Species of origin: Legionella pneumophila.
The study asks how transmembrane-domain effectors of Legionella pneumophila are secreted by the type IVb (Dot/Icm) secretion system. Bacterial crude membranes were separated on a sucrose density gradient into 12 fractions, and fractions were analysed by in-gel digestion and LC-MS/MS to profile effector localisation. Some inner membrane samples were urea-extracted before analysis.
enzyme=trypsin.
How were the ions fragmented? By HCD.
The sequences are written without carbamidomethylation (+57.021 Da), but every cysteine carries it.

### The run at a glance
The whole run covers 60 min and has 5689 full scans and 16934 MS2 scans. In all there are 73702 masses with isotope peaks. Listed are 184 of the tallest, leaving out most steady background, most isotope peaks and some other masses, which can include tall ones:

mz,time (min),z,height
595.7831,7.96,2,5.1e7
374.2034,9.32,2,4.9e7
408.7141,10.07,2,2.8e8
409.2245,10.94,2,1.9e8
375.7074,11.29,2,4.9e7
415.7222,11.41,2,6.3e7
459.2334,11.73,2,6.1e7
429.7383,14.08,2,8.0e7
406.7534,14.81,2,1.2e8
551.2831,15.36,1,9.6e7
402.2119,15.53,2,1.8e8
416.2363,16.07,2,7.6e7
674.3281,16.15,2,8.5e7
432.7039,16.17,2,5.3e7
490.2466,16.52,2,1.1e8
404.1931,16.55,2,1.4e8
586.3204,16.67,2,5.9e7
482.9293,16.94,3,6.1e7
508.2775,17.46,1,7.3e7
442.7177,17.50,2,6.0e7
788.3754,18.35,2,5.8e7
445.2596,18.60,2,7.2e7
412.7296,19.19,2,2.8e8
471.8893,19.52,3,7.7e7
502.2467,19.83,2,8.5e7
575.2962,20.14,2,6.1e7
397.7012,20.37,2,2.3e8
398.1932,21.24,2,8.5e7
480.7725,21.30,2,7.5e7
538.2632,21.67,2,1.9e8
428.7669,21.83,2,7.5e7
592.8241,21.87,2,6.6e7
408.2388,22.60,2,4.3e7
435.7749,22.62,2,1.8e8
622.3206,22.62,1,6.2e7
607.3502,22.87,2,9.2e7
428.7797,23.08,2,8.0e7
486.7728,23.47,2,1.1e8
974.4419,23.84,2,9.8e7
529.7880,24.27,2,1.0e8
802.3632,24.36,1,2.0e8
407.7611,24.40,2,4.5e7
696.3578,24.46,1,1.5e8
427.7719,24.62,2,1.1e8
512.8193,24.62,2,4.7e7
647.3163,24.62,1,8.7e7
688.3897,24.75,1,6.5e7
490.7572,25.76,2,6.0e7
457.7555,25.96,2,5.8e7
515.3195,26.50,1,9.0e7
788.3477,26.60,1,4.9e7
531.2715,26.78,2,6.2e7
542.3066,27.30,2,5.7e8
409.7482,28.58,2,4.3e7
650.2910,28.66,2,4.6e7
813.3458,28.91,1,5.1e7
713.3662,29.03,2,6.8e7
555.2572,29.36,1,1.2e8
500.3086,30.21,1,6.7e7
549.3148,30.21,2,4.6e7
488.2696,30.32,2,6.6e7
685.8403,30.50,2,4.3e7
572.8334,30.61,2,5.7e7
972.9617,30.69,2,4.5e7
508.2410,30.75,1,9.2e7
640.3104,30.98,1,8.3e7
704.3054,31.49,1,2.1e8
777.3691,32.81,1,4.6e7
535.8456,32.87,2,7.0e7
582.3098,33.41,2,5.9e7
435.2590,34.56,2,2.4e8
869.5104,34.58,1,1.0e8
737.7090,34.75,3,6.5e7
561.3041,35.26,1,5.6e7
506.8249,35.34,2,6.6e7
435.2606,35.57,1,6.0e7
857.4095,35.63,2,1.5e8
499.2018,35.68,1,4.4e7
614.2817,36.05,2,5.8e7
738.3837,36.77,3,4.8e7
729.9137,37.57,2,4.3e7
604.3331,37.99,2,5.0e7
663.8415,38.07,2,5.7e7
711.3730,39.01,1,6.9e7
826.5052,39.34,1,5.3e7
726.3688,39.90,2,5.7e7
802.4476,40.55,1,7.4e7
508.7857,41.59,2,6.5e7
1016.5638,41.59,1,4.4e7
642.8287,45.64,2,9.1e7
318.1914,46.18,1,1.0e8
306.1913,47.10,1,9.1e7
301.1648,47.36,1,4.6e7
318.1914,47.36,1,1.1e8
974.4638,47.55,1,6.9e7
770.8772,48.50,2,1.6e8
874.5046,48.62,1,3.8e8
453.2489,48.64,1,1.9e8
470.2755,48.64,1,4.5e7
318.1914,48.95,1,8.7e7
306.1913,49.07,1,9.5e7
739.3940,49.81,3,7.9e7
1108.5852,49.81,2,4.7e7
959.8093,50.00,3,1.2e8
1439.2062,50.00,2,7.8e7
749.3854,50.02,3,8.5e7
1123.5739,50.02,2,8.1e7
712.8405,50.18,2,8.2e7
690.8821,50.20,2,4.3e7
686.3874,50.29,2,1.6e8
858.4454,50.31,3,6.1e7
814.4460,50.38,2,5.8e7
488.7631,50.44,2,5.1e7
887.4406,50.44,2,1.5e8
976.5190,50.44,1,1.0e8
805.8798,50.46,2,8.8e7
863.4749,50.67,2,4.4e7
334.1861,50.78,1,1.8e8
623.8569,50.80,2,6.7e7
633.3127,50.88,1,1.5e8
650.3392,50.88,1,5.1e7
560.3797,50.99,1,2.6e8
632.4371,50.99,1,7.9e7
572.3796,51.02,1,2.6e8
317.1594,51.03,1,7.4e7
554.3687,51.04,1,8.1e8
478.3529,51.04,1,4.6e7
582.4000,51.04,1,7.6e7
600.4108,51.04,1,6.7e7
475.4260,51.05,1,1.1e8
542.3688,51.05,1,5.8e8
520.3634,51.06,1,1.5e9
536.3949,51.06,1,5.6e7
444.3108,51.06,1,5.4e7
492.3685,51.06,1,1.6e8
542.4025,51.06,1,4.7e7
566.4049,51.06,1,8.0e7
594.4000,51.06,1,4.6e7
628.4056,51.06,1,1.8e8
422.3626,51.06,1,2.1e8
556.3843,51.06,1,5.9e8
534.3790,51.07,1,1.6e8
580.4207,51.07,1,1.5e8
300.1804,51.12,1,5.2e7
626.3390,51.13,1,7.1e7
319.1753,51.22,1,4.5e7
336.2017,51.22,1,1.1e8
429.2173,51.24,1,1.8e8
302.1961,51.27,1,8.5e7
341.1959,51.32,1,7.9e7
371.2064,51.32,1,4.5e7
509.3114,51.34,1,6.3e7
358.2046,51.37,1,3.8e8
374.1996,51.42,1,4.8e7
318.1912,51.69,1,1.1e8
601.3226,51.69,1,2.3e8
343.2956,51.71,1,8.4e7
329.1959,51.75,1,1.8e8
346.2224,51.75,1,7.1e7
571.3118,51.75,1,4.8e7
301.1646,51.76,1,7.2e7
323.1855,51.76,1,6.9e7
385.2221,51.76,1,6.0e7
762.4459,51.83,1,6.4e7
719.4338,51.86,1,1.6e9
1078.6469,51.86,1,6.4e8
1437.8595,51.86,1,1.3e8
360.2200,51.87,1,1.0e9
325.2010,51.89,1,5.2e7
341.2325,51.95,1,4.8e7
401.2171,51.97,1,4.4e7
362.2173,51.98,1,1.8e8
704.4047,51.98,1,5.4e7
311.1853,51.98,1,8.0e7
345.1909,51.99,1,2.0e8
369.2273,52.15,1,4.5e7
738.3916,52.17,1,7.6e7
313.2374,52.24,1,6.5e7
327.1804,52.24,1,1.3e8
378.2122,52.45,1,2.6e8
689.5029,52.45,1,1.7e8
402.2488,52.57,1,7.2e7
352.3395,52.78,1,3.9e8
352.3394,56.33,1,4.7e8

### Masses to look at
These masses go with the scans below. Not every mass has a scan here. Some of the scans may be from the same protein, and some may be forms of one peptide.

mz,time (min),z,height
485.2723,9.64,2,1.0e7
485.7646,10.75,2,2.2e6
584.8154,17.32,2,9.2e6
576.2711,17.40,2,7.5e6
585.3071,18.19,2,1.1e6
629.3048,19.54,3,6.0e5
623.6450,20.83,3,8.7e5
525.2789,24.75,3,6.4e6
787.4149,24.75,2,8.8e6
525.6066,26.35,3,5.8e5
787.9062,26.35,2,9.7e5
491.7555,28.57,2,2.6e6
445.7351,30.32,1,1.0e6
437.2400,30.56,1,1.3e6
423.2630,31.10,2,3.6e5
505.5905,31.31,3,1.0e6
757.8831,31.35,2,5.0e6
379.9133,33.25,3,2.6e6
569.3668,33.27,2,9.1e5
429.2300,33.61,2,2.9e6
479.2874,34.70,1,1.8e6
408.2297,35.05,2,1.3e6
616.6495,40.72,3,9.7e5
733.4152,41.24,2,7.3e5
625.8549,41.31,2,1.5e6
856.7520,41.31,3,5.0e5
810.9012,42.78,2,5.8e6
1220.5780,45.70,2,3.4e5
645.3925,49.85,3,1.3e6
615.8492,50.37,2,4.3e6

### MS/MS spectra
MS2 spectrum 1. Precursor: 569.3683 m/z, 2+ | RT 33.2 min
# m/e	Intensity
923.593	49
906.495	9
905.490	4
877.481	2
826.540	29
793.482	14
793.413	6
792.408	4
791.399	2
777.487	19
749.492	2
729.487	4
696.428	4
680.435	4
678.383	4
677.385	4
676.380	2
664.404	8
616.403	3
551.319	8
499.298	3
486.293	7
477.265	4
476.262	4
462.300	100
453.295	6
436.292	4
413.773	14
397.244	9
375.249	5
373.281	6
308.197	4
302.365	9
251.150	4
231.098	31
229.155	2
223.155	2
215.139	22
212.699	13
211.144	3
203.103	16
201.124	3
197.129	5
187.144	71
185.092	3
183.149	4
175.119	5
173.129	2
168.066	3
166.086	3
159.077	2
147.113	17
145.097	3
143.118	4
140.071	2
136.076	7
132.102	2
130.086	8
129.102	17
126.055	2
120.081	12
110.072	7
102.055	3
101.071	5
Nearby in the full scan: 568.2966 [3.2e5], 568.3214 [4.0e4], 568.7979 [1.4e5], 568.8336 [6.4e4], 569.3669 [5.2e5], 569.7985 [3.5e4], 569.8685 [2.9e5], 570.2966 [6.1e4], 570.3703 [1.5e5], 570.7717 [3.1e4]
Top candidate: TLPPIKDLIK - 99%
Protein: SPOR domain-containing protein (JBJ86_05245, A0AAN5PEV8)
Matched peaks: {"462.300": "y8²⁺", "187.144": "a2", "923.593": "y8", "826.540": "y7", "215.139": "b2", "147.113": "y1", "129.102": "y1-H2O", "413.773": "y7²⁺", "130.086": "y1-NH3", "664.404": "int(PPIKDL)", "551.319": "int(PPIKD)", "373.281": "y3", "453.295": "y8-H2O²⁺", "197.129": "b2-H2O", "436.292": "int(PPIK)", "729.487": "y6", "183.149": "int(LP-CO)", "308.197": "int(LPP)", "680.435": "int(PIKDLI)", "211.144": "int(LP)", "616.403": "y5"}

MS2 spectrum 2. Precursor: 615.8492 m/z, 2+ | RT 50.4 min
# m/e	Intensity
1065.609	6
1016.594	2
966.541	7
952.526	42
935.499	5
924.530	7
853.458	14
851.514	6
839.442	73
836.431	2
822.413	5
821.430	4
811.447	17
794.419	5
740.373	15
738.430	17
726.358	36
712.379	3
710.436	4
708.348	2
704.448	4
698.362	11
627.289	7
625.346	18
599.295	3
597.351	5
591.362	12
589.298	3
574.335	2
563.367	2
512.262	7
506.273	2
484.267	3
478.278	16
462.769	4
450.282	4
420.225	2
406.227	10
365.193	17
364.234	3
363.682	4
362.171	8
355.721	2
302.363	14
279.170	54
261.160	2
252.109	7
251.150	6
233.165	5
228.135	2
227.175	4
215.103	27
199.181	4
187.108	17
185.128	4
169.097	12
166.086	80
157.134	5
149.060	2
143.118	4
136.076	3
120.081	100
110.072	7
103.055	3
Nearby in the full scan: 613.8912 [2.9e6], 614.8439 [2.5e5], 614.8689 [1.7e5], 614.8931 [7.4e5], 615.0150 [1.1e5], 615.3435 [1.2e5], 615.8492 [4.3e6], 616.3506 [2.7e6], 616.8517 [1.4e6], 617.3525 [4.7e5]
Top candidate: VDFINHLILF - 99%
Protein: SPOR domain-containing protein (JBJ86_05245, A0AAN5PEV8)
Matched peaks: {"120.081": "imm(F)", "166.086": "y1", "839.442": "b7", "279.170": "y2", "952.526": "b8", "726.358": "b6", "215.103": "b2", "365.193": "int(INH)", "811.447": "a7", "187.108": "a2", "478.278": "int(INHL)", "698.362": "a6", "362.171": "b3", "924.530": "a8", "512.262": "int(FINH)", "252.109": "int(NH)", "110.072": "imm(H)", "1065.609": "b9", "251.150": "int(HL)", "822.413": "b7-NH3", "935.499": "b8-NH3", "227.175": "int(LI)", "199.181": "int(LI-CO)", "821.430": "b7-H2O", "363.682": "b6²⁺", "589.298": "b5", "364.234": "int(HLI)", "420.225": "b7²⁺", "708.348": "b6-H2O", "1016.594": "y8", "228.135": "int(IN)", "261.160": "y2-H2O"}

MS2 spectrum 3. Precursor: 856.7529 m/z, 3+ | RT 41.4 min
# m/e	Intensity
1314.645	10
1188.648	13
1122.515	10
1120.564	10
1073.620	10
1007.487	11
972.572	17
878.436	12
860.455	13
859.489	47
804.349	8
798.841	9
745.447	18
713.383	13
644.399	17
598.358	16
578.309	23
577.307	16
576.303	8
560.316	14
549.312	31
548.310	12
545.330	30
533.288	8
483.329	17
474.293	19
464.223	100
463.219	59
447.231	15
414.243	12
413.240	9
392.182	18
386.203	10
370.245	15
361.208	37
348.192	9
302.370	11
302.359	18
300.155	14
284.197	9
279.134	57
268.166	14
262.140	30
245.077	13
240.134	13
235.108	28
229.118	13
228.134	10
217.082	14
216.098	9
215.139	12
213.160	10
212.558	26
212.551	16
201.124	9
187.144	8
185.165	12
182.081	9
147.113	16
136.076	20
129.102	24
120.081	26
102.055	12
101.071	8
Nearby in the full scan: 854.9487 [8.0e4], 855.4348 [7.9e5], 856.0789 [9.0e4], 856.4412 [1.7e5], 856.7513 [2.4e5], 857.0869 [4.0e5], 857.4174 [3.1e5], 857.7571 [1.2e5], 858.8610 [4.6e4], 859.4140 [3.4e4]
Top candidate: KQILDDFM(ox)DEEDTLNTVAIVDK - 99%
Protein: SPOR domain-containing protein (JBJ86_05245, A0AAN5PEV8)
Matched peaks: {"859.489": "y8", "361.208": "y3", "262.140": "y2", "545.330": "y5", "120.081": "b2-H2O²⁺", "129.102": "y1-H2O", "474.293": "y4", "745.447": "y7", "483.329": "b4", "972.572": "y9", "644.399": "y6", "147.113": "y1", "598.358": "b5", "370.245": "b3", "860.455": "b7", "240.134": "b2-NH3", "1188.648": "y11", "713.383": "b6", "102.055": "imm(E)", "1007.487": "b8", "1073.620": "y10", "386.203": "int(NTVA)", "1122.515": "b9", "348.192": "b6-H2O²⁺", "798.841": "b13²⁺", "284.197": "int(VAI)", "101.071": "imm(Q)"}

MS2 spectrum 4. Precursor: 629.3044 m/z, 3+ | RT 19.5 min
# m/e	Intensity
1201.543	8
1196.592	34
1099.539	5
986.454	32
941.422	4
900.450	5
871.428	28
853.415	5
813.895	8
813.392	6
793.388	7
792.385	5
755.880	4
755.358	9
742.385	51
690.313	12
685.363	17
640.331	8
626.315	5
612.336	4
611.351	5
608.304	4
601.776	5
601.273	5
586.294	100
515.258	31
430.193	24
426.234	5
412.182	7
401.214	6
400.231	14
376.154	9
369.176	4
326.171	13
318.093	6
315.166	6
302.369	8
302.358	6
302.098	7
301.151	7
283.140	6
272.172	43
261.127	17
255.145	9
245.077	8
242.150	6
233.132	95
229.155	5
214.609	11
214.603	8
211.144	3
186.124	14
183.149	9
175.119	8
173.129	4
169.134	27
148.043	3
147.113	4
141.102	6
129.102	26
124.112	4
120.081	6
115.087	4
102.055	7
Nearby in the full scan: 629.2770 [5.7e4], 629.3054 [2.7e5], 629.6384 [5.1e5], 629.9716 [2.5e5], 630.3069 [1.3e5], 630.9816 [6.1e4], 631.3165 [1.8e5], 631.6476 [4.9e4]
Top candidate: M(ox)IDGKEPLDEGVANQ(deam)PR - 60% / M(ox)IDGKEPLDEGVAN(deam)QPR - 40%
Protein: SPOR domain-containing protein (JBJ86_05245, A0AAN5PEV8)
Matched peaks for the leading candidate: {"586.294": "y5", "233.132": "a2", "742.385": "y7", "272.172": "y2", "1196.592": "y11", "986.454": "y9", "515.258": "y4", "871.428": "y8", "430.193": "int(DGKE)", "261.127": "b2", "685.363": "y6", "186.124": "int(GK)", "326.171": "int(PLD)", "690.313": "b6", "376.154": "b3", "255.145": "y2-NH3", "183.149": "int(PL-CO)", "245.077": "int(DE)", "1201.543": "b11", "175.119": "y1", "813.895": "y15²⁺ 13C", "102.055": "imm(E)", "301.151": "int(DGK)", "412.182": "int(ANQ(deam)P)", "302.098": "int(DEG)", "401.214": "y3", "813.392": "y15²⁺", "315.166": "int(GKE)", "900.450": "b8", "853.415": "y8-H2O", "601.776": "b11²⁺ 13C", "601.273": "b11²⁺", "626.315": "b6-CH4SO", "1099.539": "y10", "755.880": "y14²⁺", "369.176": "b4-CH4SO", "211.144": "int(PL)"}

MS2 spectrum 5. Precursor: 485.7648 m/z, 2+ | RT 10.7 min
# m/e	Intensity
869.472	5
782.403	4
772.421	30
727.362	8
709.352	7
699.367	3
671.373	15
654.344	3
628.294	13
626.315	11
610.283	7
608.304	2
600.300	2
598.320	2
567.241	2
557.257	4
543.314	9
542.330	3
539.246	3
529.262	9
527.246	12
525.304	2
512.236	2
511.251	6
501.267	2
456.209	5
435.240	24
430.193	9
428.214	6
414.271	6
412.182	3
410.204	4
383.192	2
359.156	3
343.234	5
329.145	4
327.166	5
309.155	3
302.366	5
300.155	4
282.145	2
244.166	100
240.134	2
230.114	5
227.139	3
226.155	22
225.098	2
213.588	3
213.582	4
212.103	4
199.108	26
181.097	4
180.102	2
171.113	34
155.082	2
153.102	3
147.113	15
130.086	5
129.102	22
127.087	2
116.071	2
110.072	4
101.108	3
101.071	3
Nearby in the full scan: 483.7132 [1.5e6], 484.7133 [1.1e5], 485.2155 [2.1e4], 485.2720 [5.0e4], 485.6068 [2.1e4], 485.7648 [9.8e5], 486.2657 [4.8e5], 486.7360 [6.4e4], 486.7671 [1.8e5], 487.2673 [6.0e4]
Top candidate: TPTQQ(deam)AVPK - 98%
Protein: SPOR domain-containing protein (JBJ86_05245, A0AAN5PEV8)
Matched peaks: {"244.166": "y2", "171.113": "a2", "772.421": "y7", "199.108": "b2", "435.240": "y8²⁺", "226.155": "y2-H2O", "129.102": "y1-H2O", "147.113": "y1", "671.373": "y6", "628.294": "b6", "527.246": "int(PTQQ(deam)A)", "626.315": "int(PTQQ(deam)AV)", "529.262": "a5", "543.314": "y5", "430.193": "int(TQQ(deam)A)", "727.362": "b7", "709.352": "b7-H2O", "610.283": "b6-H2O", "428.214": "b4", "414.271": "y4", "130.086": "y1-NH3", "869.472": "y8", "230.114": "int(TQ)", "456.209": "int(PTQQ(deam))", "327.166": "int(PTQ)", "343.234": "y3", "557.257": "b5", "329.145": "int(QQ(deam)A)", "410.204": "b4-H2O", "300.155": "b3", "212.103": "int(TQ-H2O)", "181.097": "b2-H2O", "699.367": "a7", "101.071": "imm(Q)", "539.246": "b5-H2O", "309.155": "int(PTQ-H2O)", "101.108": "imm(K)", "654.344": "y6-NH3", "227.139": "y2-NH3", "359.156": "int(TQQ(deam))", "282.145": "b3-H2O", "600.300": "a6"}

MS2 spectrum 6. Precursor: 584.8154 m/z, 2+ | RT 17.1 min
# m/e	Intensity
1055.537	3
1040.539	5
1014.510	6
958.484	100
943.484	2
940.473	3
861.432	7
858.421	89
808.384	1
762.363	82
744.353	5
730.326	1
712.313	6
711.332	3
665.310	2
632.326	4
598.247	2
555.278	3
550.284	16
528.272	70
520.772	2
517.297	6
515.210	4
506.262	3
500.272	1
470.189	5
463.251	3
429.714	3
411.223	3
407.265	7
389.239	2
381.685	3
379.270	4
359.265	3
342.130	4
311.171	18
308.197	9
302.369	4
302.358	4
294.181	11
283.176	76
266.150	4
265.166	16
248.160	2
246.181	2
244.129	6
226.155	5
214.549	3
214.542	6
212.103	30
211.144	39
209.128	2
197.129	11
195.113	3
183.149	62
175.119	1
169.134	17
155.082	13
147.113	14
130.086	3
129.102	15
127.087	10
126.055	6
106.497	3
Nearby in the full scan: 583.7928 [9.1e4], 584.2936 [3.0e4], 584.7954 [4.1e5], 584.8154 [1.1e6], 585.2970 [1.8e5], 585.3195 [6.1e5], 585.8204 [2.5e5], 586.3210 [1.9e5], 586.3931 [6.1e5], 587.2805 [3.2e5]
Top candidate: LPPVPDSSQTK - 99%
Protein: SPOR domain-containing protein (JBJ86_05245, A0AAN5PEV8)
Matched peaks: {"958.484": "y9", "762.363": "y7", "528.272": "y10²⁺", "183.149": "a2", "211.144": "b2", "169.134": "int(PV-CO)", "550.284": "y5", "129.102": "y1-H2O", "147.113": "y1", "197.129": "int(PV)", "294.181": "int(PPV)", "308.197": "b3", "407.265": "b4", "861.432": "y8", "744.353": "y7-H2O", "379.270": "a4", "515.210": "int(PDSSQ)", "940.473": "y9-H2O", "130.086": "y1-NH3", "1055.537": "y10", "381.685": "y7²⁺", "195.113": "int(PP)", "506.262": "int(PPVPD)", "463.251": "y4", "248.160": "y2", "665.310": "y6"}

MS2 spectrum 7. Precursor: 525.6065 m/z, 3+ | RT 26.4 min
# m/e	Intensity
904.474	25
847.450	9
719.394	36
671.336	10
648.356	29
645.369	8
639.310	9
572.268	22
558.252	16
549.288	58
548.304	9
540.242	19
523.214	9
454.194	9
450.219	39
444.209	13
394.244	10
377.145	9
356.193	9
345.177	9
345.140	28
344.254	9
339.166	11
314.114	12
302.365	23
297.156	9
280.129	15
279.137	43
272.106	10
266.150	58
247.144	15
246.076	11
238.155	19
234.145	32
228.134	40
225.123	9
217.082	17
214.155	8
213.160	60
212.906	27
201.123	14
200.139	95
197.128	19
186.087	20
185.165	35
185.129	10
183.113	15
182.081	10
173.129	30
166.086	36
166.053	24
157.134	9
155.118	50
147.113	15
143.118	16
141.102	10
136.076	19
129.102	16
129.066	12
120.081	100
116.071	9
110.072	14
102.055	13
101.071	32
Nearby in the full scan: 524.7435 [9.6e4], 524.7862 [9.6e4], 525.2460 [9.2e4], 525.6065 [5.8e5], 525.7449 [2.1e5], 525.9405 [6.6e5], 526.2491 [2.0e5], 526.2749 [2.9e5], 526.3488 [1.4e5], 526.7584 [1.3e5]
Top candidate: NISEQVGQAVVSQ(deam)SK - 98%
Protein: SPOR domain-containing protein (JBJ86_05245, A0AAN5PEV8)
Matched peaks: {"200.139": "a2", "549.288": "y5", "228.134": "b2", "450.219": "y4", "719.394": "y7", "234.145": "y2", "101.071": "imm(Q)", "648.356": "y6", "345.140": "int(SEQ)", "904.474": "y9", "572.268": "b5", "129.102": "y1-H2O", "147.113": "y1", "444.209": "b4", "102.055": "imm(E)", "671.336": "b6", "356.193": "int(VGQA)", "847.450": "y8", "345.177": "y3-H2O", "297.156": "b3-H2O"}

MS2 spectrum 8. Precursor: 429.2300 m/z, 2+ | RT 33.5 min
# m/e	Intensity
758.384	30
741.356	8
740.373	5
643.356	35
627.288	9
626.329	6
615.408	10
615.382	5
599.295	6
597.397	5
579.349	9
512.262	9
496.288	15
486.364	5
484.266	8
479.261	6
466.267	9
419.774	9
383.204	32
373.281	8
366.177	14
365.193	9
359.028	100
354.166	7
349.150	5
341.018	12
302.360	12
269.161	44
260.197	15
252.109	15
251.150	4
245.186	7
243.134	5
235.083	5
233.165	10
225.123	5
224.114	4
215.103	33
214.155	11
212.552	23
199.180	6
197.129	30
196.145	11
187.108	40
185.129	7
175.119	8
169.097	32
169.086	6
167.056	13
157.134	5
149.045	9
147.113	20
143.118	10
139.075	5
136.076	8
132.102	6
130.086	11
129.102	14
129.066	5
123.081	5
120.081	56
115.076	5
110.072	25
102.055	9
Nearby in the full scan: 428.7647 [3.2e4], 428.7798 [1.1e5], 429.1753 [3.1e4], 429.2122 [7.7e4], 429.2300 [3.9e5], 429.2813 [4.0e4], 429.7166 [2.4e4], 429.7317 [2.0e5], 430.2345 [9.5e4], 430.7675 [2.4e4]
Top candidate: VDFINHL - 99%
Protein: SPOR domain-containing protein (JBJ86_05245, A0AAN5PEV8)
Matched peaks: {"120.081": "imm(F)", "269.161": "y2", "187.108": "a2", "643.356": "y5", "215.103": "b2", "383.204": "y3", "758.384": "y6", "110.072": "imm(H)", "496.288": "y4", "366.177": "y3-NH3", "512.262": "int(FINH)", "365.193": "y3-H2O", "741.356": "y6-NH3", "479.261": "y4-NH3", "626.329": "y5-NH3", "132.102": "y1", "740.373": "y6-H2O", "251.150": "y2-H2O"}

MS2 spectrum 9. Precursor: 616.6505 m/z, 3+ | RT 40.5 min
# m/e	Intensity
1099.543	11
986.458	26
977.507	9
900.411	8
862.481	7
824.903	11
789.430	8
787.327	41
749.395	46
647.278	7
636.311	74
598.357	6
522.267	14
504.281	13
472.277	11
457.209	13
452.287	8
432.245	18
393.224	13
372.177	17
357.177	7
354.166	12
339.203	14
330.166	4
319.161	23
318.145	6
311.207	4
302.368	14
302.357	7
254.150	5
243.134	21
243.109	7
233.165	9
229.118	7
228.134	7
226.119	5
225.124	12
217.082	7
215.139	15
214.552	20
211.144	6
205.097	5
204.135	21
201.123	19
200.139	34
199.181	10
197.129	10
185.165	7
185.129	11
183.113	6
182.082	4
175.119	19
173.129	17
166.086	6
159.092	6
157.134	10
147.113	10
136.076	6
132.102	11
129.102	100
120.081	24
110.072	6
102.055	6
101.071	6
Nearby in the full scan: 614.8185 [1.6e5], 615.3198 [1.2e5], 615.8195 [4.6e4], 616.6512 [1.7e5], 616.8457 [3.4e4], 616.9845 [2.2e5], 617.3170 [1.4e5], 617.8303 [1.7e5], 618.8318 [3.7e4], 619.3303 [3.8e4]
Top candidate: AKPPFDSQDIINEFAR - 99%
Protein: SPOR domain-containing protein (JBJ86_05245, A0AAN5PEV8)
Matched peaks: {"636.311": "y5", "749.395": "y6", "200.139": "b2", "986.458": "b9", "120.081": "imm(F)", "175.119": "y1", "522.267": "y4", "457.209": "int(PPFD)", "393.224": "y3", "1099.543": "b10", "824.903": "y14²⁺", "977.507": "y8", "862.481": "y7", "357.177": "int(QDI)", "102.055": "imm(E)", "101.071": "imm(Q)", "183.113": "b2-NH3"}

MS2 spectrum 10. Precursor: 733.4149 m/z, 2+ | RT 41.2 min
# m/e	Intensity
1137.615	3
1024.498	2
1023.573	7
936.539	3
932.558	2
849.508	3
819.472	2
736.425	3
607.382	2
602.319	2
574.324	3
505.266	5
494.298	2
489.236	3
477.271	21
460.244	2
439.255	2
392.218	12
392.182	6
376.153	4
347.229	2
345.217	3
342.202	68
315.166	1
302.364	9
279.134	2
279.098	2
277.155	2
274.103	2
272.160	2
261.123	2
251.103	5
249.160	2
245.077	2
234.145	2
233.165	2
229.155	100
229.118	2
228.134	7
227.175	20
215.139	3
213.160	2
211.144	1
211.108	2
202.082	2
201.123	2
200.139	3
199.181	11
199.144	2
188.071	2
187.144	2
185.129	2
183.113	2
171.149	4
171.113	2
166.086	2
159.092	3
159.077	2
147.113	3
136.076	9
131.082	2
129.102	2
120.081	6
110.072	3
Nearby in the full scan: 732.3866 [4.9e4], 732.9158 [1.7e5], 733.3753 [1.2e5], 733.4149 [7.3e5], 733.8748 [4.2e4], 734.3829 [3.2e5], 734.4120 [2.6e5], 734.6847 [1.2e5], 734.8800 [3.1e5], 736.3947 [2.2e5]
Top candidate: SKINSSLELFLSK - 90%
Protein: SPOR domain-containing protein (JBJ86_05245, A0AAN5PEV8)
Matched peaks: {"477.271": "y4-NH3", "1023.573": "y9", "120.081": "imm(F)", "936.539": "y8", "1137.615": "y10", "849.508": "y7", "736.425": "y6", "147.113": "y1", "347.229": "y3", "129.102": "y1-H2O", "234.145": "y2", "494.298": "y4", "607.382": "y5"}

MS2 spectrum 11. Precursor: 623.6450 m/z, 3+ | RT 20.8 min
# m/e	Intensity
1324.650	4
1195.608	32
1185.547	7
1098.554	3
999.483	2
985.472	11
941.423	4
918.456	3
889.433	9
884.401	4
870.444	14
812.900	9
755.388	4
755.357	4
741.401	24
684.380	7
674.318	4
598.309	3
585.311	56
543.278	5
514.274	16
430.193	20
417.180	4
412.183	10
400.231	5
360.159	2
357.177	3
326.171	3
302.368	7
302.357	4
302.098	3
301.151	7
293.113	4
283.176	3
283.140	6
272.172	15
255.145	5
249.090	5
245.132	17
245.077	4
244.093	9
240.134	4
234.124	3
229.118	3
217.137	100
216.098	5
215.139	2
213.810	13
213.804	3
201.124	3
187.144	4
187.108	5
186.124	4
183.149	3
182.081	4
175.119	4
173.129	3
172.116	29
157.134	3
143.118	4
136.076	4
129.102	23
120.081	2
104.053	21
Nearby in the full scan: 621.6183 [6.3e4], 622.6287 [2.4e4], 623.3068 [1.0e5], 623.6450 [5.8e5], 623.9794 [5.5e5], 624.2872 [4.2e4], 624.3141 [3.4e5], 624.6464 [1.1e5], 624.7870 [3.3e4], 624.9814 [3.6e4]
Top candidate: MIDGKEPLDEGVANQPR - 99%
Protein: SPOR domain-containing protein (JBJ86_05245, A0AAN5PEV8)
Matched peaks: {"217.137": "a2", "585.311": "y5", "1195.608": "y11", "741.401": "y7", "104.053": "imm(M)", "430.193": "int(DGKE)", "245.132": "b2", "514.274": "y4", "272.172": "y2", "870.444": "y8", "985.472": "y9", "812.900": "y15²⁺", "301.151": "int(DGK)", "1185.547": "b11", "684.380": "y6", "255.145": "y2-NH3", "400.231": "y3", "1324.650": "y12", "186.124": "int(GK)", "175.119": "y1", "674.318": "b6", "417.180": "b4", "755.388": "y14²⁺", "245.077": "int(DE)", "326.171": "int(PLD)", "201.124": "int(ID-CO)", "357.177": "int(EGVA)", "302.098": "int(DEG)", "229.118": "int(ID)", "598.309": "y11²⁺", "1098.554": "y10", "999.483": "b9", "360.159": "b3"}

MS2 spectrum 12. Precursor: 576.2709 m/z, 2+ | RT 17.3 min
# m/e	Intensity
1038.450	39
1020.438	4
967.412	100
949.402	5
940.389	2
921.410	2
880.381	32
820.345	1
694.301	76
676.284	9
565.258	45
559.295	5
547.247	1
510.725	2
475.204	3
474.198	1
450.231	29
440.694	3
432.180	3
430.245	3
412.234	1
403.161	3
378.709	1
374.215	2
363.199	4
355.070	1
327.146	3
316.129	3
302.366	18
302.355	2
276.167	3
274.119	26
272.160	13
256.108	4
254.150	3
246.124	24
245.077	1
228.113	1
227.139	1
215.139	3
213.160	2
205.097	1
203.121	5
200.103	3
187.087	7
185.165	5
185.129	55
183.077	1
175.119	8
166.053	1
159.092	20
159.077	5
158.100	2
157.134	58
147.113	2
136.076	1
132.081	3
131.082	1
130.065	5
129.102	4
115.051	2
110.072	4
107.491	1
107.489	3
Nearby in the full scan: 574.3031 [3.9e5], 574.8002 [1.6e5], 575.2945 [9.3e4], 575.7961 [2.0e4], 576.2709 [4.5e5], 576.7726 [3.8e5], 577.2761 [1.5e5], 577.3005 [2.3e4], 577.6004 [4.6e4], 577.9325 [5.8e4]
Top candidate: IASWEDSSTR - 99%
Protein: SPOR domain-containing protein (JBJ86_05245, A0AAN5PEV8)
Matched peaks: {"967.412": "y8", "694.301": "y6", "157.134": "a2", "185.129": "b2", "565.258": "y5", "1038.450": "y9", "880.381": "y7", "450.231": "y4", "274.119": "int(SW)", "246.124": "int(SW-CO)", "159.092": "imm(W)", "272.160": "b3", "676.284": "y6-H2O", "175.119": "y1", "949.402": "y8-H2O", "159.077": "int(AS)", "363.199": "y3", "1020.438": "y9-H2O", "256.108": "int(SW-H2O)", "254.150": "b3-H2O", "475.204": "y8-H2O²⁺", "403.161": "int(SWE)", "276.167": "y2", "432.180": "y7-NH3²⁺", "316.129": "int(WE)", "440.694": "y7²⁺", "510.725": "y9-H2O²⁺", "474.198": "int(ASWE)", "131.082": "int(AS-CO)", "245.077": "int(ED)", "547.247": "y5-H2O"}

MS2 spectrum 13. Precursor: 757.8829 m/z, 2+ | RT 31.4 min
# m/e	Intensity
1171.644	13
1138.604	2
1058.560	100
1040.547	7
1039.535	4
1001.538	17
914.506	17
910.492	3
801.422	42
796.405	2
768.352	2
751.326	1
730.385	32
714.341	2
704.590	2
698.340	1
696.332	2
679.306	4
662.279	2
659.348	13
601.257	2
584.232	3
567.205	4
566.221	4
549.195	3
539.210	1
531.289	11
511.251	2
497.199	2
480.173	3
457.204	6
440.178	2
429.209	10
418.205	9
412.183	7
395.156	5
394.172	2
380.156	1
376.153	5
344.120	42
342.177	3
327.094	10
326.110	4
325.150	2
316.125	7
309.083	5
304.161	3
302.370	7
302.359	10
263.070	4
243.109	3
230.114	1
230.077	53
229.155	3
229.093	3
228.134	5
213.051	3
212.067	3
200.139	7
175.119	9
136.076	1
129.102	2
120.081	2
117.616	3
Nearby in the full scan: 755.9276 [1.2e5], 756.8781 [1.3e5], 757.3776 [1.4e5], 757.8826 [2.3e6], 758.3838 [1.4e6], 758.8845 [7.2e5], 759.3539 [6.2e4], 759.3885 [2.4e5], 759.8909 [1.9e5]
Top candidate: DNNIGSLAAQINER - 99%
Protein: SPOR domain-containing protein (JBJ86_05245, A0AAN5PEV8)
Matched peaks: {"1058.560": "y10", "230.077": "b2", "801.422": "y7", "344.120": "b3", "730.385": "y6", "914.506": "y8", "1001.538": "y9", "659.348": "y5", "1171.644": "y11", "531.289": "y4", "327.094": "b3-NH3", "429.209": "a4", "175.119": "y1", "418.205": "y3", "1040.547": "y10-H2O", "200.139": "int(NI-CO)", "316.125": "a3", "457.204": "b4", "228.134": "int(NI)", "326.110": "b3-H2O", "229.093": "int(NN)", "212.067": "b2-H2O", "304.161": "y2", "213.051": "b2-NH3", "342.177": "int(NNI)", "584.232": "b6-NH3", "696.332": "b7-H2O", "768.352": "b8-NH3", "601.257": "b6", "497.199": "b5-NH3", "440.178": "b4-NH3", "714.341": "b7"}

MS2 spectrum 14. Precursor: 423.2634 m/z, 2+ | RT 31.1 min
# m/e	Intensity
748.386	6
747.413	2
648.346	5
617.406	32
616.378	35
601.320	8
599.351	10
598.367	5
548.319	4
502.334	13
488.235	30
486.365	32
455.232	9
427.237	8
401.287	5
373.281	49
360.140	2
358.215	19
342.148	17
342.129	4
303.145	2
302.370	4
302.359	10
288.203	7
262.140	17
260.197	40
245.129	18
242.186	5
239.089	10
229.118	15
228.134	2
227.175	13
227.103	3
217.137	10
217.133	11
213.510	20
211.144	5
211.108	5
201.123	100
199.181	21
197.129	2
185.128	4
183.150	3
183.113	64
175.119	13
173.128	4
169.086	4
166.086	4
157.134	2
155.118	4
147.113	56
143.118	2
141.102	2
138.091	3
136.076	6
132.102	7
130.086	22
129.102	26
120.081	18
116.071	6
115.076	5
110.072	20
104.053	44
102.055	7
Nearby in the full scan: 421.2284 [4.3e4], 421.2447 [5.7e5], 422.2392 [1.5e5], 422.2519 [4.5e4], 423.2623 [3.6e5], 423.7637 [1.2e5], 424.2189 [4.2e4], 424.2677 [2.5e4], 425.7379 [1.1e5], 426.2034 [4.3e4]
Top candidate: EVMIIIK - 99%
Protein: SPOR domain-containing protein (JBJ86_05245, A0AAN5PEV8)
Matched peaks: {"201.123": "a2", "147.113": "y1", "373.281": "y3", "104.053": "imm(M)", "260.197": "y2", "617.406": "y5", "486.365": "y4", "129.102": "y1-H2O", "130.086": "y1-NH3", "199.181": "int(II-CO)", "358.215": "int(MII)", "342.148": "b3-H2O", "229.118": "b2", "227.175": "int(II)", "455.232": "b4-H2O", "102.055": "a1", "211.108": "b2-H2O", "242.186": "y2-H2O"}

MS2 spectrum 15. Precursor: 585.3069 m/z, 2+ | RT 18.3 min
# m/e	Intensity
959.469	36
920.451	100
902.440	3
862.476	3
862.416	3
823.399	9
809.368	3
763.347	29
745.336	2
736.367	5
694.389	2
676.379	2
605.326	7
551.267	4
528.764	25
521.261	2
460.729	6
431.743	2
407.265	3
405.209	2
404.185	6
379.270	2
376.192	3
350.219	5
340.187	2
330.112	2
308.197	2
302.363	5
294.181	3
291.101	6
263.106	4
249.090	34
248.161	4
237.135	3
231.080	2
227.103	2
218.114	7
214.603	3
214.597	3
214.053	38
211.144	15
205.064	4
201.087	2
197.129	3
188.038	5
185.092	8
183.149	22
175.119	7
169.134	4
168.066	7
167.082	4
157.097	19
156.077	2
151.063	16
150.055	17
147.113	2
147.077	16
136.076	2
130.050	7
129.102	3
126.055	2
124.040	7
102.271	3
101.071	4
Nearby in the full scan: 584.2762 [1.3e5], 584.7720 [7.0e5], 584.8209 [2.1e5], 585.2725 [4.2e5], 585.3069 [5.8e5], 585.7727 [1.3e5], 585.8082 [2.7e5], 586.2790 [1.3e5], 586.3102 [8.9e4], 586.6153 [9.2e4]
Relative to scan 6, the neutral mass is about 0.98 Da heavier. The peaks in common include that scan's b2, b3, b4, y1 and y2. Moved by the same mass, divided by the ion's charge: that scan's y5 to 551.267, y7 to 763.347, y8 to 862.416, y9 to 959.469, y10²⁺ to 528.764.
Top candidate: LPPVPDSSQ(deam)TK - 95%
Protein: SPOR domain-containing protein (JBJ86_05245, A0AAN5PEV8)
Matched peaks: {"959.469": "y9", "763.347": "y7", "528.764": "y10²⁺", "183.149": "a2", "211.144": "b2", "551.267": "y5", "248.161": "y2", "294.181": "int(PPV)", "129.102": "y1-H2O", "862.416": "y8", "407.265": "b4", "147.113": "y1", "379.270": "a4", "308.197": "b3", "745.336": "y7-H2O"}

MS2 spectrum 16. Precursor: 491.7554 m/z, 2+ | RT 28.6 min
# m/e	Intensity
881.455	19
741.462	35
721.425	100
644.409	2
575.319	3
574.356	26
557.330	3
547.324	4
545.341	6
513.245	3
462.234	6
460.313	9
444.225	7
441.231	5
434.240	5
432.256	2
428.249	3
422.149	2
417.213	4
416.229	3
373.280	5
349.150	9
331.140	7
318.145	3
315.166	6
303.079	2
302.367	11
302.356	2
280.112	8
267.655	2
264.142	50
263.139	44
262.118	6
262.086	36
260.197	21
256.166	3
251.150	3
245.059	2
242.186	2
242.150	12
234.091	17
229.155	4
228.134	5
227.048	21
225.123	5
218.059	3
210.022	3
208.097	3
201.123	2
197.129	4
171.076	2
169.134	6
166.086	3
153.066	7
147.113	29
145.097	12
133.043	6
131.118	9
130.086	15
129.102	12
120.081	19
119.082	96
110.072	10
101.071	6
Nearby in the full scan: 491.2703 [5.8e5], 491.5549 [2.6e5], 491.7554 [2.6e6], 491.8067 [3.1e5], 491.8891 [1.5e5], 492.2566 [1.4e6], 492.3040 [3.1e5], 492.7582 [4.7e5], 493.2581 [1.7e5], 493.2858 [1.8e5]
Top candidate: TCFNSLLK - 99%
Protein: SPOR domain-containing protein (JBJ86_05245, A0AAN5PEV8)
Matched peaks: {"721.425": "y6", "262.086": "b2", "147.113": "y1", "574.356": "y5", "260.197": "y2", "881.455": "y7", "120.081": "imm(F)", "234.091": "a2", "130.086": "y1-NH3", "129.102": "y1-H2O", "349.150": "int(FNS)", "460.313": "y4", "331.140": "int(FNS-H2O)", "315.166": "int(NSL)", "133.043": "imm(C(cam))", "462.234": "int(FNSL)", "373.280": "y3", "441.231": "y7²⁺", "428.249": "int(NSLL)", "557.330": "y5-NH3", "422.149": "int(CFN)", "242.186": "y2-H2O"}

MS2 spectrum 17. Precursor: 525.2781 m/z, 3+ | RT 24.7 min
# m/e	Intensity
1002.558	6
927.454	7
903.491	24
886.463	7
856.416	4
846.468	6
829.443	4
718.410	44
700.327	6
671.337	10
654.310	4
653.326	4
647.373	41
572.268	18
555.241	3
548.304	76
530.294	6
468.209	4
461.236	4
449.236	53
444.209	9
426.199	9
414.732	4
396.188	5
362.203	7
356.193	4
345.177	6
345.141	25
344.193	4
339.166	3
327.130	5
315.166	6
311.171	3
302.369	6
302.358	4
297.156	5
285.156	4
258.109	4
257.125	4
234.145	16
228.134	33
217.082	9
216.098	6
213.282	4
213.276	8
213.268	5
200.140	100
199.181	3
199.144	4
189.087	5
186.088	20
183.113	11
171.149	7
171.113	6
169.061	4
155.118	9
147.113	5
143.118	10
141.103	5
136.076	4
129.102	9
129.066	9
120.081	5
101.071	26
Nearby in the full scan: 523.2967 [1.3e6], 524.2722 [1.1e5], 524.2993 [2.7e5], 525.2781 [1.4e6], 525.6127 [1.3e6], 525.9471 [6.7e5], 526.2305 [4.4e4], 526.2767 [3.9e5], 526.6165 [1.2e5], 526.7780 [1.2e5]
Against scan 7, the neutral mass is about 0.99 Da lighter. Recurring here: that scan's b2, b4, b5, b6, y1 and y2. Shifted by that mass: that scan's y4 to 449.236, y5 to 548.304, y6 to 647.373, y7 to 718.410, y8 to 846.468.
Top candidate: NISEQVGQAVVSQSK - 99%
Protein: SPOR domain-containing protein (JBJ86_05245, A0AAN5PEV8)
Matched peaks: {"200.140": "a2", "548.304": "y5", "449.236": "y4", "718.410": "y7", "647.373": "y6", "228.134": "b2", "101.071": "imm(Q)", "345.141": "int(SEQ)", "903.491": "y9", "186.088": "int(GQ)", "572.268": "b5", "234.145": "y2", "671.337": "b6", "143.118": "int(AV-CO)", "444.209": "b4", "129.102": "y1-H2O", "426.199": "b4-H2O", "217.082": "int(SE)", "362.203": "y3", "171.149": "int(VV-CO)", "886.463": "y9-NH3", "927.454": "b9", "345.177": "y3-NH3", "216.098": "int(SQ)", "846.468": "y8", "530.294": "y5-H2O", "1002.558": "y10", "315.166": "b3", "171.113": "int(AV)", "297.156": "b3-H2O", "189.087": "int(SE-CO)", "147.113": "y1", "327.130": "int(SEQ-H2O)", "856.416": "b8", "257.125": "int(GQA)", "344.193": "y3-H2O", "285.156": "int(QVG)", "356.193": "int(VGQA)", "653.326": "b6-H2O", "199.144": "int(VV)", "258.109": "int(EQ)", "414.732": "y8-H2O²⁺", "654.310": "b6-NH3", "829.443": "y8-NH3", "555.241": "b5-NH3"}

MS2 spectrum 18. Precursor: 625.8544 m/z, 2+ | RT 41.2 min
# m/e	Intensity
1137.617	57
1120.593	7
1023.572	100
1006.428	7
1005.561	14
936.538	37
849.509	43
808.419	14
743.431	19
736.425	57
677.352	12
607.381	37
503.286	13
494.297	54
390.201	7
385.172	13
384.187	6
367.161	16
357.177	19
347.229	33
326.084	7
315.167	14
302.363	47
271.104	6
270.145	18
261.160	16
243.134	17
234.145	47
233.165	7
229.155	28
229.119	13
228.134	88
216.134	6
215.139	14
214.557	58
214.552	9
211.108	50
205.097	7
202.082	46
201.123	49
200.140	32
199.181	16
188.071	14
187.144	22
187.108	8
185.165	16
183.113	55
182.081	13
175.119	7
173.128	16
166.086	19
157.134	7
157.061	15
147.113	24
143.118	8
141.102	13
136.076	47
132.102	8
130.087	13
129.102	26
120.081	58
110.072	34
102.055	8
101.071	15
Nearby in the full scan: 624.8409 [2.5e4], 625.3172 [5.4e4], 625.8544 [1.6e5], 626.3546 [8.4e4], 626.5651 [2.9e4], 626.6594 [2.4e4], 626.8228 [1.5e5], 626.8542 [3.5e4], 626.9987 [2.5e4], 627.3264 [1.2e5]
Against scan 10, this peptide measures about 215.12 Da lighter. The peaks in common include scan 10's y3, y4, y5, y6, y7, y8, y9 and y10.
Top candidate: INSSLELFLSK - 99%
Protein: SPOR domain-containing protein (JBJ86_05245, A0AAN5PEV8)
Matched peaks: {"1023.572": "y9", "228.134": "b2", "120.081": "imm(F)", "736.425": "y6", "1137.617": "y10", "183.113": "int(SL-H2O)", "494.297": "y4", "211.108": "b2-NH3", "201.123": "int(SL)", "234.145": "y2", "202.082": "int(NS)", "849.509": "y7", "936.538": "y8", "607.381": "y5", "347.229": "y3", "200.140": "a2", "129.102": "y1-H2O", "147.113": "y1", "243.134": "int(LE)", "173.128": "int(SL-CO)", "261.160": "int(LF)", "315.167": "b3", "215.139": "int(LE-CO)", "1005.561": "y9-H2O", "385.172": "b4-NH3", "503.286": "y9-H2O²⁺", "130.087": "y1-NH3", "102.055": "imm(E)", "390.201": "int(ELF)", "233.165": "int(LF-CO)", "1120.593": "y10-NH3", "384.187": "b4-H2O", "216.134": "y2-H2O"}

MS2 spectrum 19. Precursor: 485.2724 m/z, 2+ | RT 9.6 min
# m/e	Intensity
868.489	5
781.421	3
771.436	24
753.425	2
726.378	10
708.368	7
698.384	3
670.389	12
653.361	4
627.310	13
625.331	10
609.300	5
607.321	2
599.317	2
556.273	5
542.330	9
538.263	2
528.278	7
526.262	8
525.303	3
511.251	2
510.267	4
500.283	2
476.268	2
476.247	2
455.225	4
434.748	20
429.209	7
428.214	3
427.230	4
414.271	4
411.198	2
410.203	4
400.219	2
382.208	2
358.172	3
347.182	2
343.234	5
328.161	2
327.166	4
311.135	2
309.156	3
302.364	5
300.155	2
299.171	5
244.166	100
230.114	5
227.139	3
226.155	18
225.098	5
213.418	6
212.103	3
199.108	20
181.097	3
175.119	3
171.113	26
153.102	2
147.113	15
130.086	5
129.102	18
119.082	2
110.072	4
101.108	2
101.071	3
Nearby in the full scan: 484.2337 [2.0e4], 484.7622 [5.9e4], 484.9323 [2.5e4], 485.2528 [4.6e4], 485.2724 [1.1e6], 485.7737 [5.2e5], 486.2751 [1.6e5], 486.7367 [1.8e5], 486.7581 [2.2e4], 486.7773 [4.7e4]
Compared with scan 5, this peptide measures about 0.98 Da lighter. The peaks in common include that scan's b2, b3, b4, y1, y2, y3 and y4. Moved by the same mass: scan 5's b5 to 556.273, b6 to 627.310, b7 to 726.378, y5 to 542.330, y6 to 670.389.
Top candidate: TPTQQAVPK - 99%
Protein: SPOR domain-containing protein (JBJ86_05245, A0AAN5PEV8)
Matched peaks: {"244.166": "y2", "171.113": "a2", "771.436": "y7", "434.748": "y8²⁺", "199.108": "b2", "129.102": "y1-H2O", "226.155": "y2-H2O", "147.113": "y1", "627.310": "b6", "670.389": "y6", "625.331": "int(PTQQAV)", "726.378": "b7", "542.330": "y5", "526.262": "int(PTQQA)", "528.278": "a5", "429.209": "int(TQQA)", "708.368": "b7-H2O", "609.300": "b6-H2O", "343.234": "y3", "299.171": "int(QAV)", "556.273": "b5", "230.114": "int(TQ)", "868.489": "y8", "130.086": "y1-NH3", "455.225": "int(PTQQ)", "414.271": "y4", "327.166": "int(PTQ)", "410.203": "b4-H2O", "427.230": "int(QQAV)", "653.361": "y6-NH3", "525.303": "y5-NH3", "309.156": "int(PTQ-H2O)", "698.384": "a7", "428.214": "b4", "212.103": "int(TQ-H2O)", "101.071": "imm(Q)", "181.097": "b2-H2O", "227.139": "y2-NH3", "358.172": "int(TQQ)", "599.317": "a6", "476.268": "parent-H2O²⁺", "300.155": "b3", "101.108": "imm(K)", "538.263": "b5-H2O", "328.161": "int(QQA)", "400.219": "a4", "753.425": "y7-H2O"}

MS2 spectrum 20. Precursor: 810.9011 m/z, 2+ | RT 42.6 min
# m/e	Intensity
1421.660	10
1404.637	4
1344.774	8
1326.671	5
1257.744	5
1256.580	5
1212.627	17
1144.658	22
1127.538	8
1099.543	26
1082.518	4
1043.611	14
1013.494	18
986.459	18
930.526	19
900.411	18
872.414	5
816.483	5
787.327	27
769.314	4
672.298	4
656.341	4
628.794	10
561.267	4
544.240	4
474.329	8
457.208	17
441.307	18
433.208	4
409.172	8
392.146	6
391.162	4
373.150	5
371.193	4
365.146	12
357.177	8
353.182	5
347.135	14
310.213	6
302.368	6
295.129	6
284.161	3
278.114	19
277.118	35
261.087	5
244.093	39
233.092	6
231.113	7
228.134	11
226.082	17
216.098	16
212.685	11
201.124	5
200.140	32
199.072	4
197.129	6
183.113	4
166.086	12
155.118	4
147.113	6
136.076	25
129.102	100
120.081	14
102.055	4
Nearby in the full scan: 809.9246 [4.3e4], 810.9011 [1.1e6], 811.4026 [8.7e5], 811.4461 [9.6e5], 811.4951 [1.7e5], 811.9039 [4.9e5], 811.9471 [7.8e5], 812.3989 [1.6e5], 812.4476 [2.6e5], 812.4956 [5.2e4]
Relative to scan 9, the neutral mass is about 227.14 Da lighter. The peaks in common include scan 9's b2, b9 and b10. Shifted by that mass: scan 9's y3 to 166.086 (y1 here), y4 to 295.129 (y2 here), y5 to 409.172 (y3 here).
Top candidate: AKPPFDSQDIINEF - 99%
Protein: SPOR domain-containing protein (JBJ86_05245, A0AAN5PEV8)
Matched peaks: {"277.118": "y2-H2O", "200.140": "b2", "1099.543": "b10", "986.459": "b9", "457.208": "int(PPFD)", "1212.627": "b11", "120.081": "imm(F)", "166.086": "y1", "1421.660": "y12", "409.172": "y3", "357.177": "int(QDI)", "392.146": "y3-NH3", "295.129": "y2", "1326.671": "b12", "656.341": "b6", "183.113": "b2-NH3", "1082.518": "b10-NH3", "672.298": "int(PPFDSQ)", "1404.637": "y12-NH3", "544.240": "int(PPFDS)", "102.055": "imm(E)", "391.162": "y3-H2O"}

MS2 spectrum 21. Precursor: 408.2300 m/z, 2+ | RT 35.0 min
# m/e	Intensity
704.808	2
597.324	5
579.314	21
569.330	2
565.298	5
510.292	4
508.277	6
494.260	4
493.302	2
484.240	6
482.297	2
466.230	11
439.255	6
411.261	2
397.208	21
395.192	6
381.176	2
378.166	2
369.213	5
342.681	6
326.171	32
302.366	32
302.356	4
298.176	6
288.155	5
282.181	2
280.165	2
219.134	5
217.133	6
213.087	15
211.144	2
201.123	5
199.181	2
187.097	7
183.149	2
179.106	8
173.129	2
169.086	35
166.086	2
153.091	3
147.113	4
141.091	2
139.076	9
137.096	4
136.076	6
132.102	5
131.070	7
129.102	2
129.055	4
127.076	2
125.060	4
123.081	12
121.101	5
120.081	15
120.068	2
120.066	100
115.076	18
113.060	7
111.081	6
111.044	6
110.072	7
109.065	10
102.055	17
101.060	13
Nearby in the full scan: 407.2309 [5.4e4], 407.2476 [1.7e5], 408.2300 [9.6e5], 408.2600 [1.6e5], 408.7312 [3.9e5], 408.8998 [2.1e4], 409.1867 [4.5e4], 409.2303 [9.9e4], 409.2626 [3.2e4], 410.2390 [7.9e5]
Top candidate: LPDLASVT - 99%
Protein: SPOR domain-containing protein (JBJ86_05245, A0AAN5PEV8)
Matched peaks: {"120.066": "y1", "326.171": "b3", "397.208": "int(PDLA)", "579.314": "b6-H2O", "102.055": "y1-H2O", "484.240": "int(PDLAS)", "439.255": "b4", "298.176": "a3", "597.324": "b6", "201.123": "y2-H2O", "219.134": "y2", "288.155": "y3-H2O", "510.292": "b5", "183.149": "a2", "411.261": "a4", "569.330": "a6", "211.144": "b2", "482.297": "a5"}

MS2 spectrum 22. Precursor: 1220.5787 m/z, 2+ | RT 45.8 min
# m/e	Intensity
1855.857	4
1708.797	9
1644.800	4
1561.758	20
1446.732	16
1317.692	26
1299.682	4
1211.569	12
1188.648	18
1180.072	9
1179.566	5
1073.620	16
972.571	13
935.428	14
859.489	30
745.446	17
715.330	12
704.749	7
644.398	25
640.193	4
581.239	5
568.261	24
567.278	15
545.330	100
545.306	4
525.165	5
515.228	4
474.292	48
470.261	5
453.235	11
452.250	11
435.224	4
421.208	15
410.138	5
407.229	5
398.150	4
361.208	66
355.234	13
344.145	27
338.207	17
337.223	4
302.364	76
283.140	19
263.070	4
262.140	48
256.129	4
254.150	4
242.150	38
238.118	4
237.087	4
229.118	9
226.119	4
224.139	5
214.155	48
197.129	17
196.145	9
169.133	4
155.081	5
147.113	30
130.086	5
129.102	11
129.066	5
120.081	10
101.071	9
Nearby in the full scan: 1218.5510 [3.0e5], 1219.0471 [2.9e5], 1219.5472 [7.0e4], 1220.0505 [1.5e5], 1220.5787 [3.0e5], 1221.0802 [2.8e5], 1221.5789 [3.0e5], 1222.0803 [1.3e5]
Against scan 3, the neutral mass is about 128.09 Da lighter. Recurring here: that scan's y4, y5, y6, y7, y8, y9, y10 and y11. Shifted by that mass: that scan's b3 to 242.150 (b2 here), b4 to 355.234 (b3 here), b5 to 470.261 (b4 here).
Top candidate: QILDDFM(ox)DEEDTLNTVAIVDK - 99%
Protein: SPOR domain-containing protein (JBJ86_05245, A0AAN5PEV8)
Matched peaks: {"545.330": "y5", "361.208": "y3", "474.292": "y4", "262.140": "y2", "214.155": "a2", "242.150": "b2", "147.113": "y1", "859.489": "y8", "344.145": "int(LDD)", "1317.692": "y12", "644.398": "y6", "568.261": "b5-NH3", "1561.758": "y14", "1188.648": "y11", "745.446": "y7", "338.207": "b3-NH3", "1446.732": "y13", "1073.620": "y10", "567.278": "b5-H2O", "972.571": "y9", "355.234": "b3", "1211.569": "parent-H2O²⁺", "715.330": "b6-NH3", "452.250": "b4-H2O", "453.235": "b4-NH3", "129.102": "y1-H2O", "120.081": "imm(F)", "101.071": "a1", "1708.797": "y15", "229.118": "int(LD)", "224.139": "b2-H2O", "130.086": "y1-NH3", "525.165": "int(DDFM(ox))", "410.138": "int(DFM(ox))", "470.261": "b4", "337.223": "b3-H2O", "1855.857": "y16", "263.070": "int(M(ox)D)", "1644.800": "y15-CH4SO", "1299.682": "y12-H2O"}

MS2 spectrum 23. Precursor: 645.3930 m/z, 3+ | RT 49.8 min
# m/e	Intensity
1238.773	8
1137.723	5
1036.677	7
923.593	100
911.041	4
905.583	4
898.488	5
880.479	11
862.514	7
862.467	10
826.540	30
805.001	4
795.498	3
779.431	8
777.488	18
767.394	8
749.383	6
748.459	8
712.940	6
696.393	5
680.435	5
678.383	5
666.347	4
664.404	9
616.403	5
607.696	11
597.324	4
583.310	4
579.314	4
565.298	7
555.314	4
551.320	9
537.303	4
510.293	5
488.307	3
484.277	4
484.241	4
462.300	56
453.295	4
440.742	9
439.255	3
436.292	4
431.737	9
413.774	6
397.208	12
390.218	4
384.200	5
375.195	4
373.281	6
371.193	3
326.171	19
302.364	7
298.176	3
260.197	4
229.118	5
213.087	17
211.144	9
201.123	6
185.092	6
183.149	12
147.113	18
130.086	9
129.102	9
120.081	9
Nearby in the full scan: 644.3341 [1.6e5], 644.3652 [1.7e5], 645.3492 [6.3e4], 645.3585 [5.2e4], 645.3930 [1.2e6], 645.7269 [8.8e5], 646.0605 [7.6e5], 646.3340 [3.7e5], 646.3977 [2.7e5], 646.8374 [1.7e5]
Compared with scan 1, the neutral mass is about 796.44 Da heavier. Recurring here: that scan's y1, y3, y5, y7, y7²⁺, y8 and y8²⁺.
Top candidate: LPDLASVTTLPPIKDLIK - 99%
Protein: SPOR domain-containing protein (JBJ86_05245, A0AAN5PEV8)
Matched peaks: {"923.593": "y8", "462.300": "y8²⁺", "826.540": "y7", "326.171": "b3", "147.113": "y1", "213.087": "int(PD)", "397.208": "int(PDLA)", "183.149": "a2", "607.696": "y17³⁺", "880.479": "b9-H2O", "129.102": "y1-H2O", "551.320": "int(PPIKD)", "130.086": "y1-NH3", "664.404": "int(PPIKDL)", "211.144": "b2", "748.459": "y14²⁺", "1238.773": "y11", "779.431": "b8-H2O", "862.514": "y16²⁺", "1036.677": "y9", "185.092": "int(PD-CO)", "201.123": "int(VT)", "413.774": "y7²⁺", "373.281": "y3", "712.940": "y13²⁺", "229.118": "int(DL)", "678.383": "b7-H2O", "680.435": "int(PIKDLI)", "696.393": "b7", "616.403": "y5", "898.488": "b9", "1137.723": "y10", "510.293": "b5", "911.041": "y17²⁺", "436.292": "int(PPIK)", "597.324": "b6", "805.001": "y15²⁺", "260.197": "y2", "579.314": "b6-H2O", "583.310": "int(PDLASV)", "453.295": "y8-H2O²⁺", "905.583": "y8-H2O", "484.241": "int(PDLAS)", "298.176": "a3", "488.307": "y4", "439.255": "b4"}

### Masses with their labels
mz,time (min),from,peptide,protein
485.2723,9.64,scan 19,TPTQQAVPK,SPOR domain-containing protein (A0AAN5PEV8)
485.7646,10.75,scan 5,TPTQQ(deam)AVPK,SPOR domain-containing protein (A0AAN5PEV8)
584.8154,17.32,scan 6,LPPVPDSSQTK,SPOR domain-containing protein (A0AAN5PEV8)
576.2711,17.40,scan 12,IASWEDSSTR,SPOR domain-containing protein (A0AAN5PEV8)
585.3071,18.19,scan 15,LPPVPDSSQ(deam)TK,SPOR domain-containing protein (A0AAN5PEV8)
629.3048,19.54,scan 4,M(ox)IDGKEPLDEGVANQ(deam)PR (site uncertain),SPOR domain-containing protein (A0AAN5PEV8)
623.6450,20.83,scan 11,MIDGKEPLDEGVANQPR,SPOR domain-containing protein (A0AAN5PEV8)
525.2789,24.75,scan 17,NISEQVGQAVVSQSK,SPOR domain-containing protein (A0AAN5PEV8)
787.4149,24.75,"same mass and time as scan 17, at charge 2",NISEQVGQAVVSQSK,SPOR domain-containing protein (A0AAN5PEV8)
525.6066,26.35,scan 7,NISEQVGQAVVSQ(deam)SK,SPOR domain-containing protein (A0AAN5PEV8)
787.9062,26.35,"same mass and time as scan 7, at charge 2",NISEQVGQAVVSQ(deam)SK,SPOR domain-containing protein (A0AAN5PEV8)
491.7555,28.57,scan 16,TCFNSLLK,SPOR domain-containing protein (A0AAN5PEV8)
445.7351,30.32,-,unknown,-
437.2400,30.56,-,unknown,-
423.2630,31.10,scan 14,EVMIIIK,SPOR domain-containing protein (A0AAN5PEV8)
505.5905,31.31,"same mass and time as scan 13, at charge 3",DNNIGSLAAQINER,SPOR domain-containing protein (A0AAN5PEV8)
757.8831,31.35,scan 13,DNNIGSLAAQINER,SPOR domain-containing protein (A0AAN5PEV8)
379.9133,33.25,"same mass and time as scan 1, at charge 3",TLPPIKDLIK,SPOR domain-containing protein (A0AAN5PEV8)
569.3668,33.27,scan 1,TLPPIKDLIK,SPOR domain-containing protein (A0AAN5PEV8)
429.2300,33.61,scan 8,VDFINHL,SPOR domain-containing protein (A0AAN5PEV8)
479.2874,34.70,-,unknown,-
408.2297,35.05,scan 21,LPDLASVT,SPOR domain-containing protein (A0AAN5PEV8)
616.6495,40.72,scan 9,AKPPFDSQDIINEFAR,SPOR domain-containing protein (A0AAN5PEV8)
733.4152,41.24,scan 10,SKINSSLELFLSK,SPOR domain-containing protein (A0AAN5PEV8)
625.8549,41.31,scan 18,INSSLELFLSK,SPOR domain-containing protein (A0AAN5PEV8)
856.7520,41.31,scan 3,KQILDDFM(ox)DEEDTLNTVAIVDK,SPOR domain-containing protein (A0AAN5PEV8)
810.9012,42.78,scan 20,AKPPFDSQDIINEF,SPOR domain-containing protein (A0AAN5PEV8)
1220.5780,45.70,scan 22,QILDDFM(ox)DEEDTLNTVAIVDK,SPOR domain-containing protein (A0AAN5PEV8)
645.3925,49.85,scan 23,LPDLASVTTLPPIKDLIK,SPOR domain-containing protein (A0AAN5PEV8)
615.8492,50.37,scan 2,VDFINHLILF,SPOR domain-containing protein (A0AAN5PEV8)

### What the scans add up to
- Scans 1, 2, 3, 4, 5, 6, 7, 8, 9, 10, 11, 12, 13, 14, 15, 16, 17, 18, 19, 20, 21, 22 and 23: 19 peptides of SPOR domain-containing protein (JBJ86_05245, A0AAN5PEV8). These scans cover residues 1-17, 29-38, 54-61, 75-90, 98-111, 132-138, 220-232, 278-304, 311-320, 330-351 and 362-387 of its 483 residues.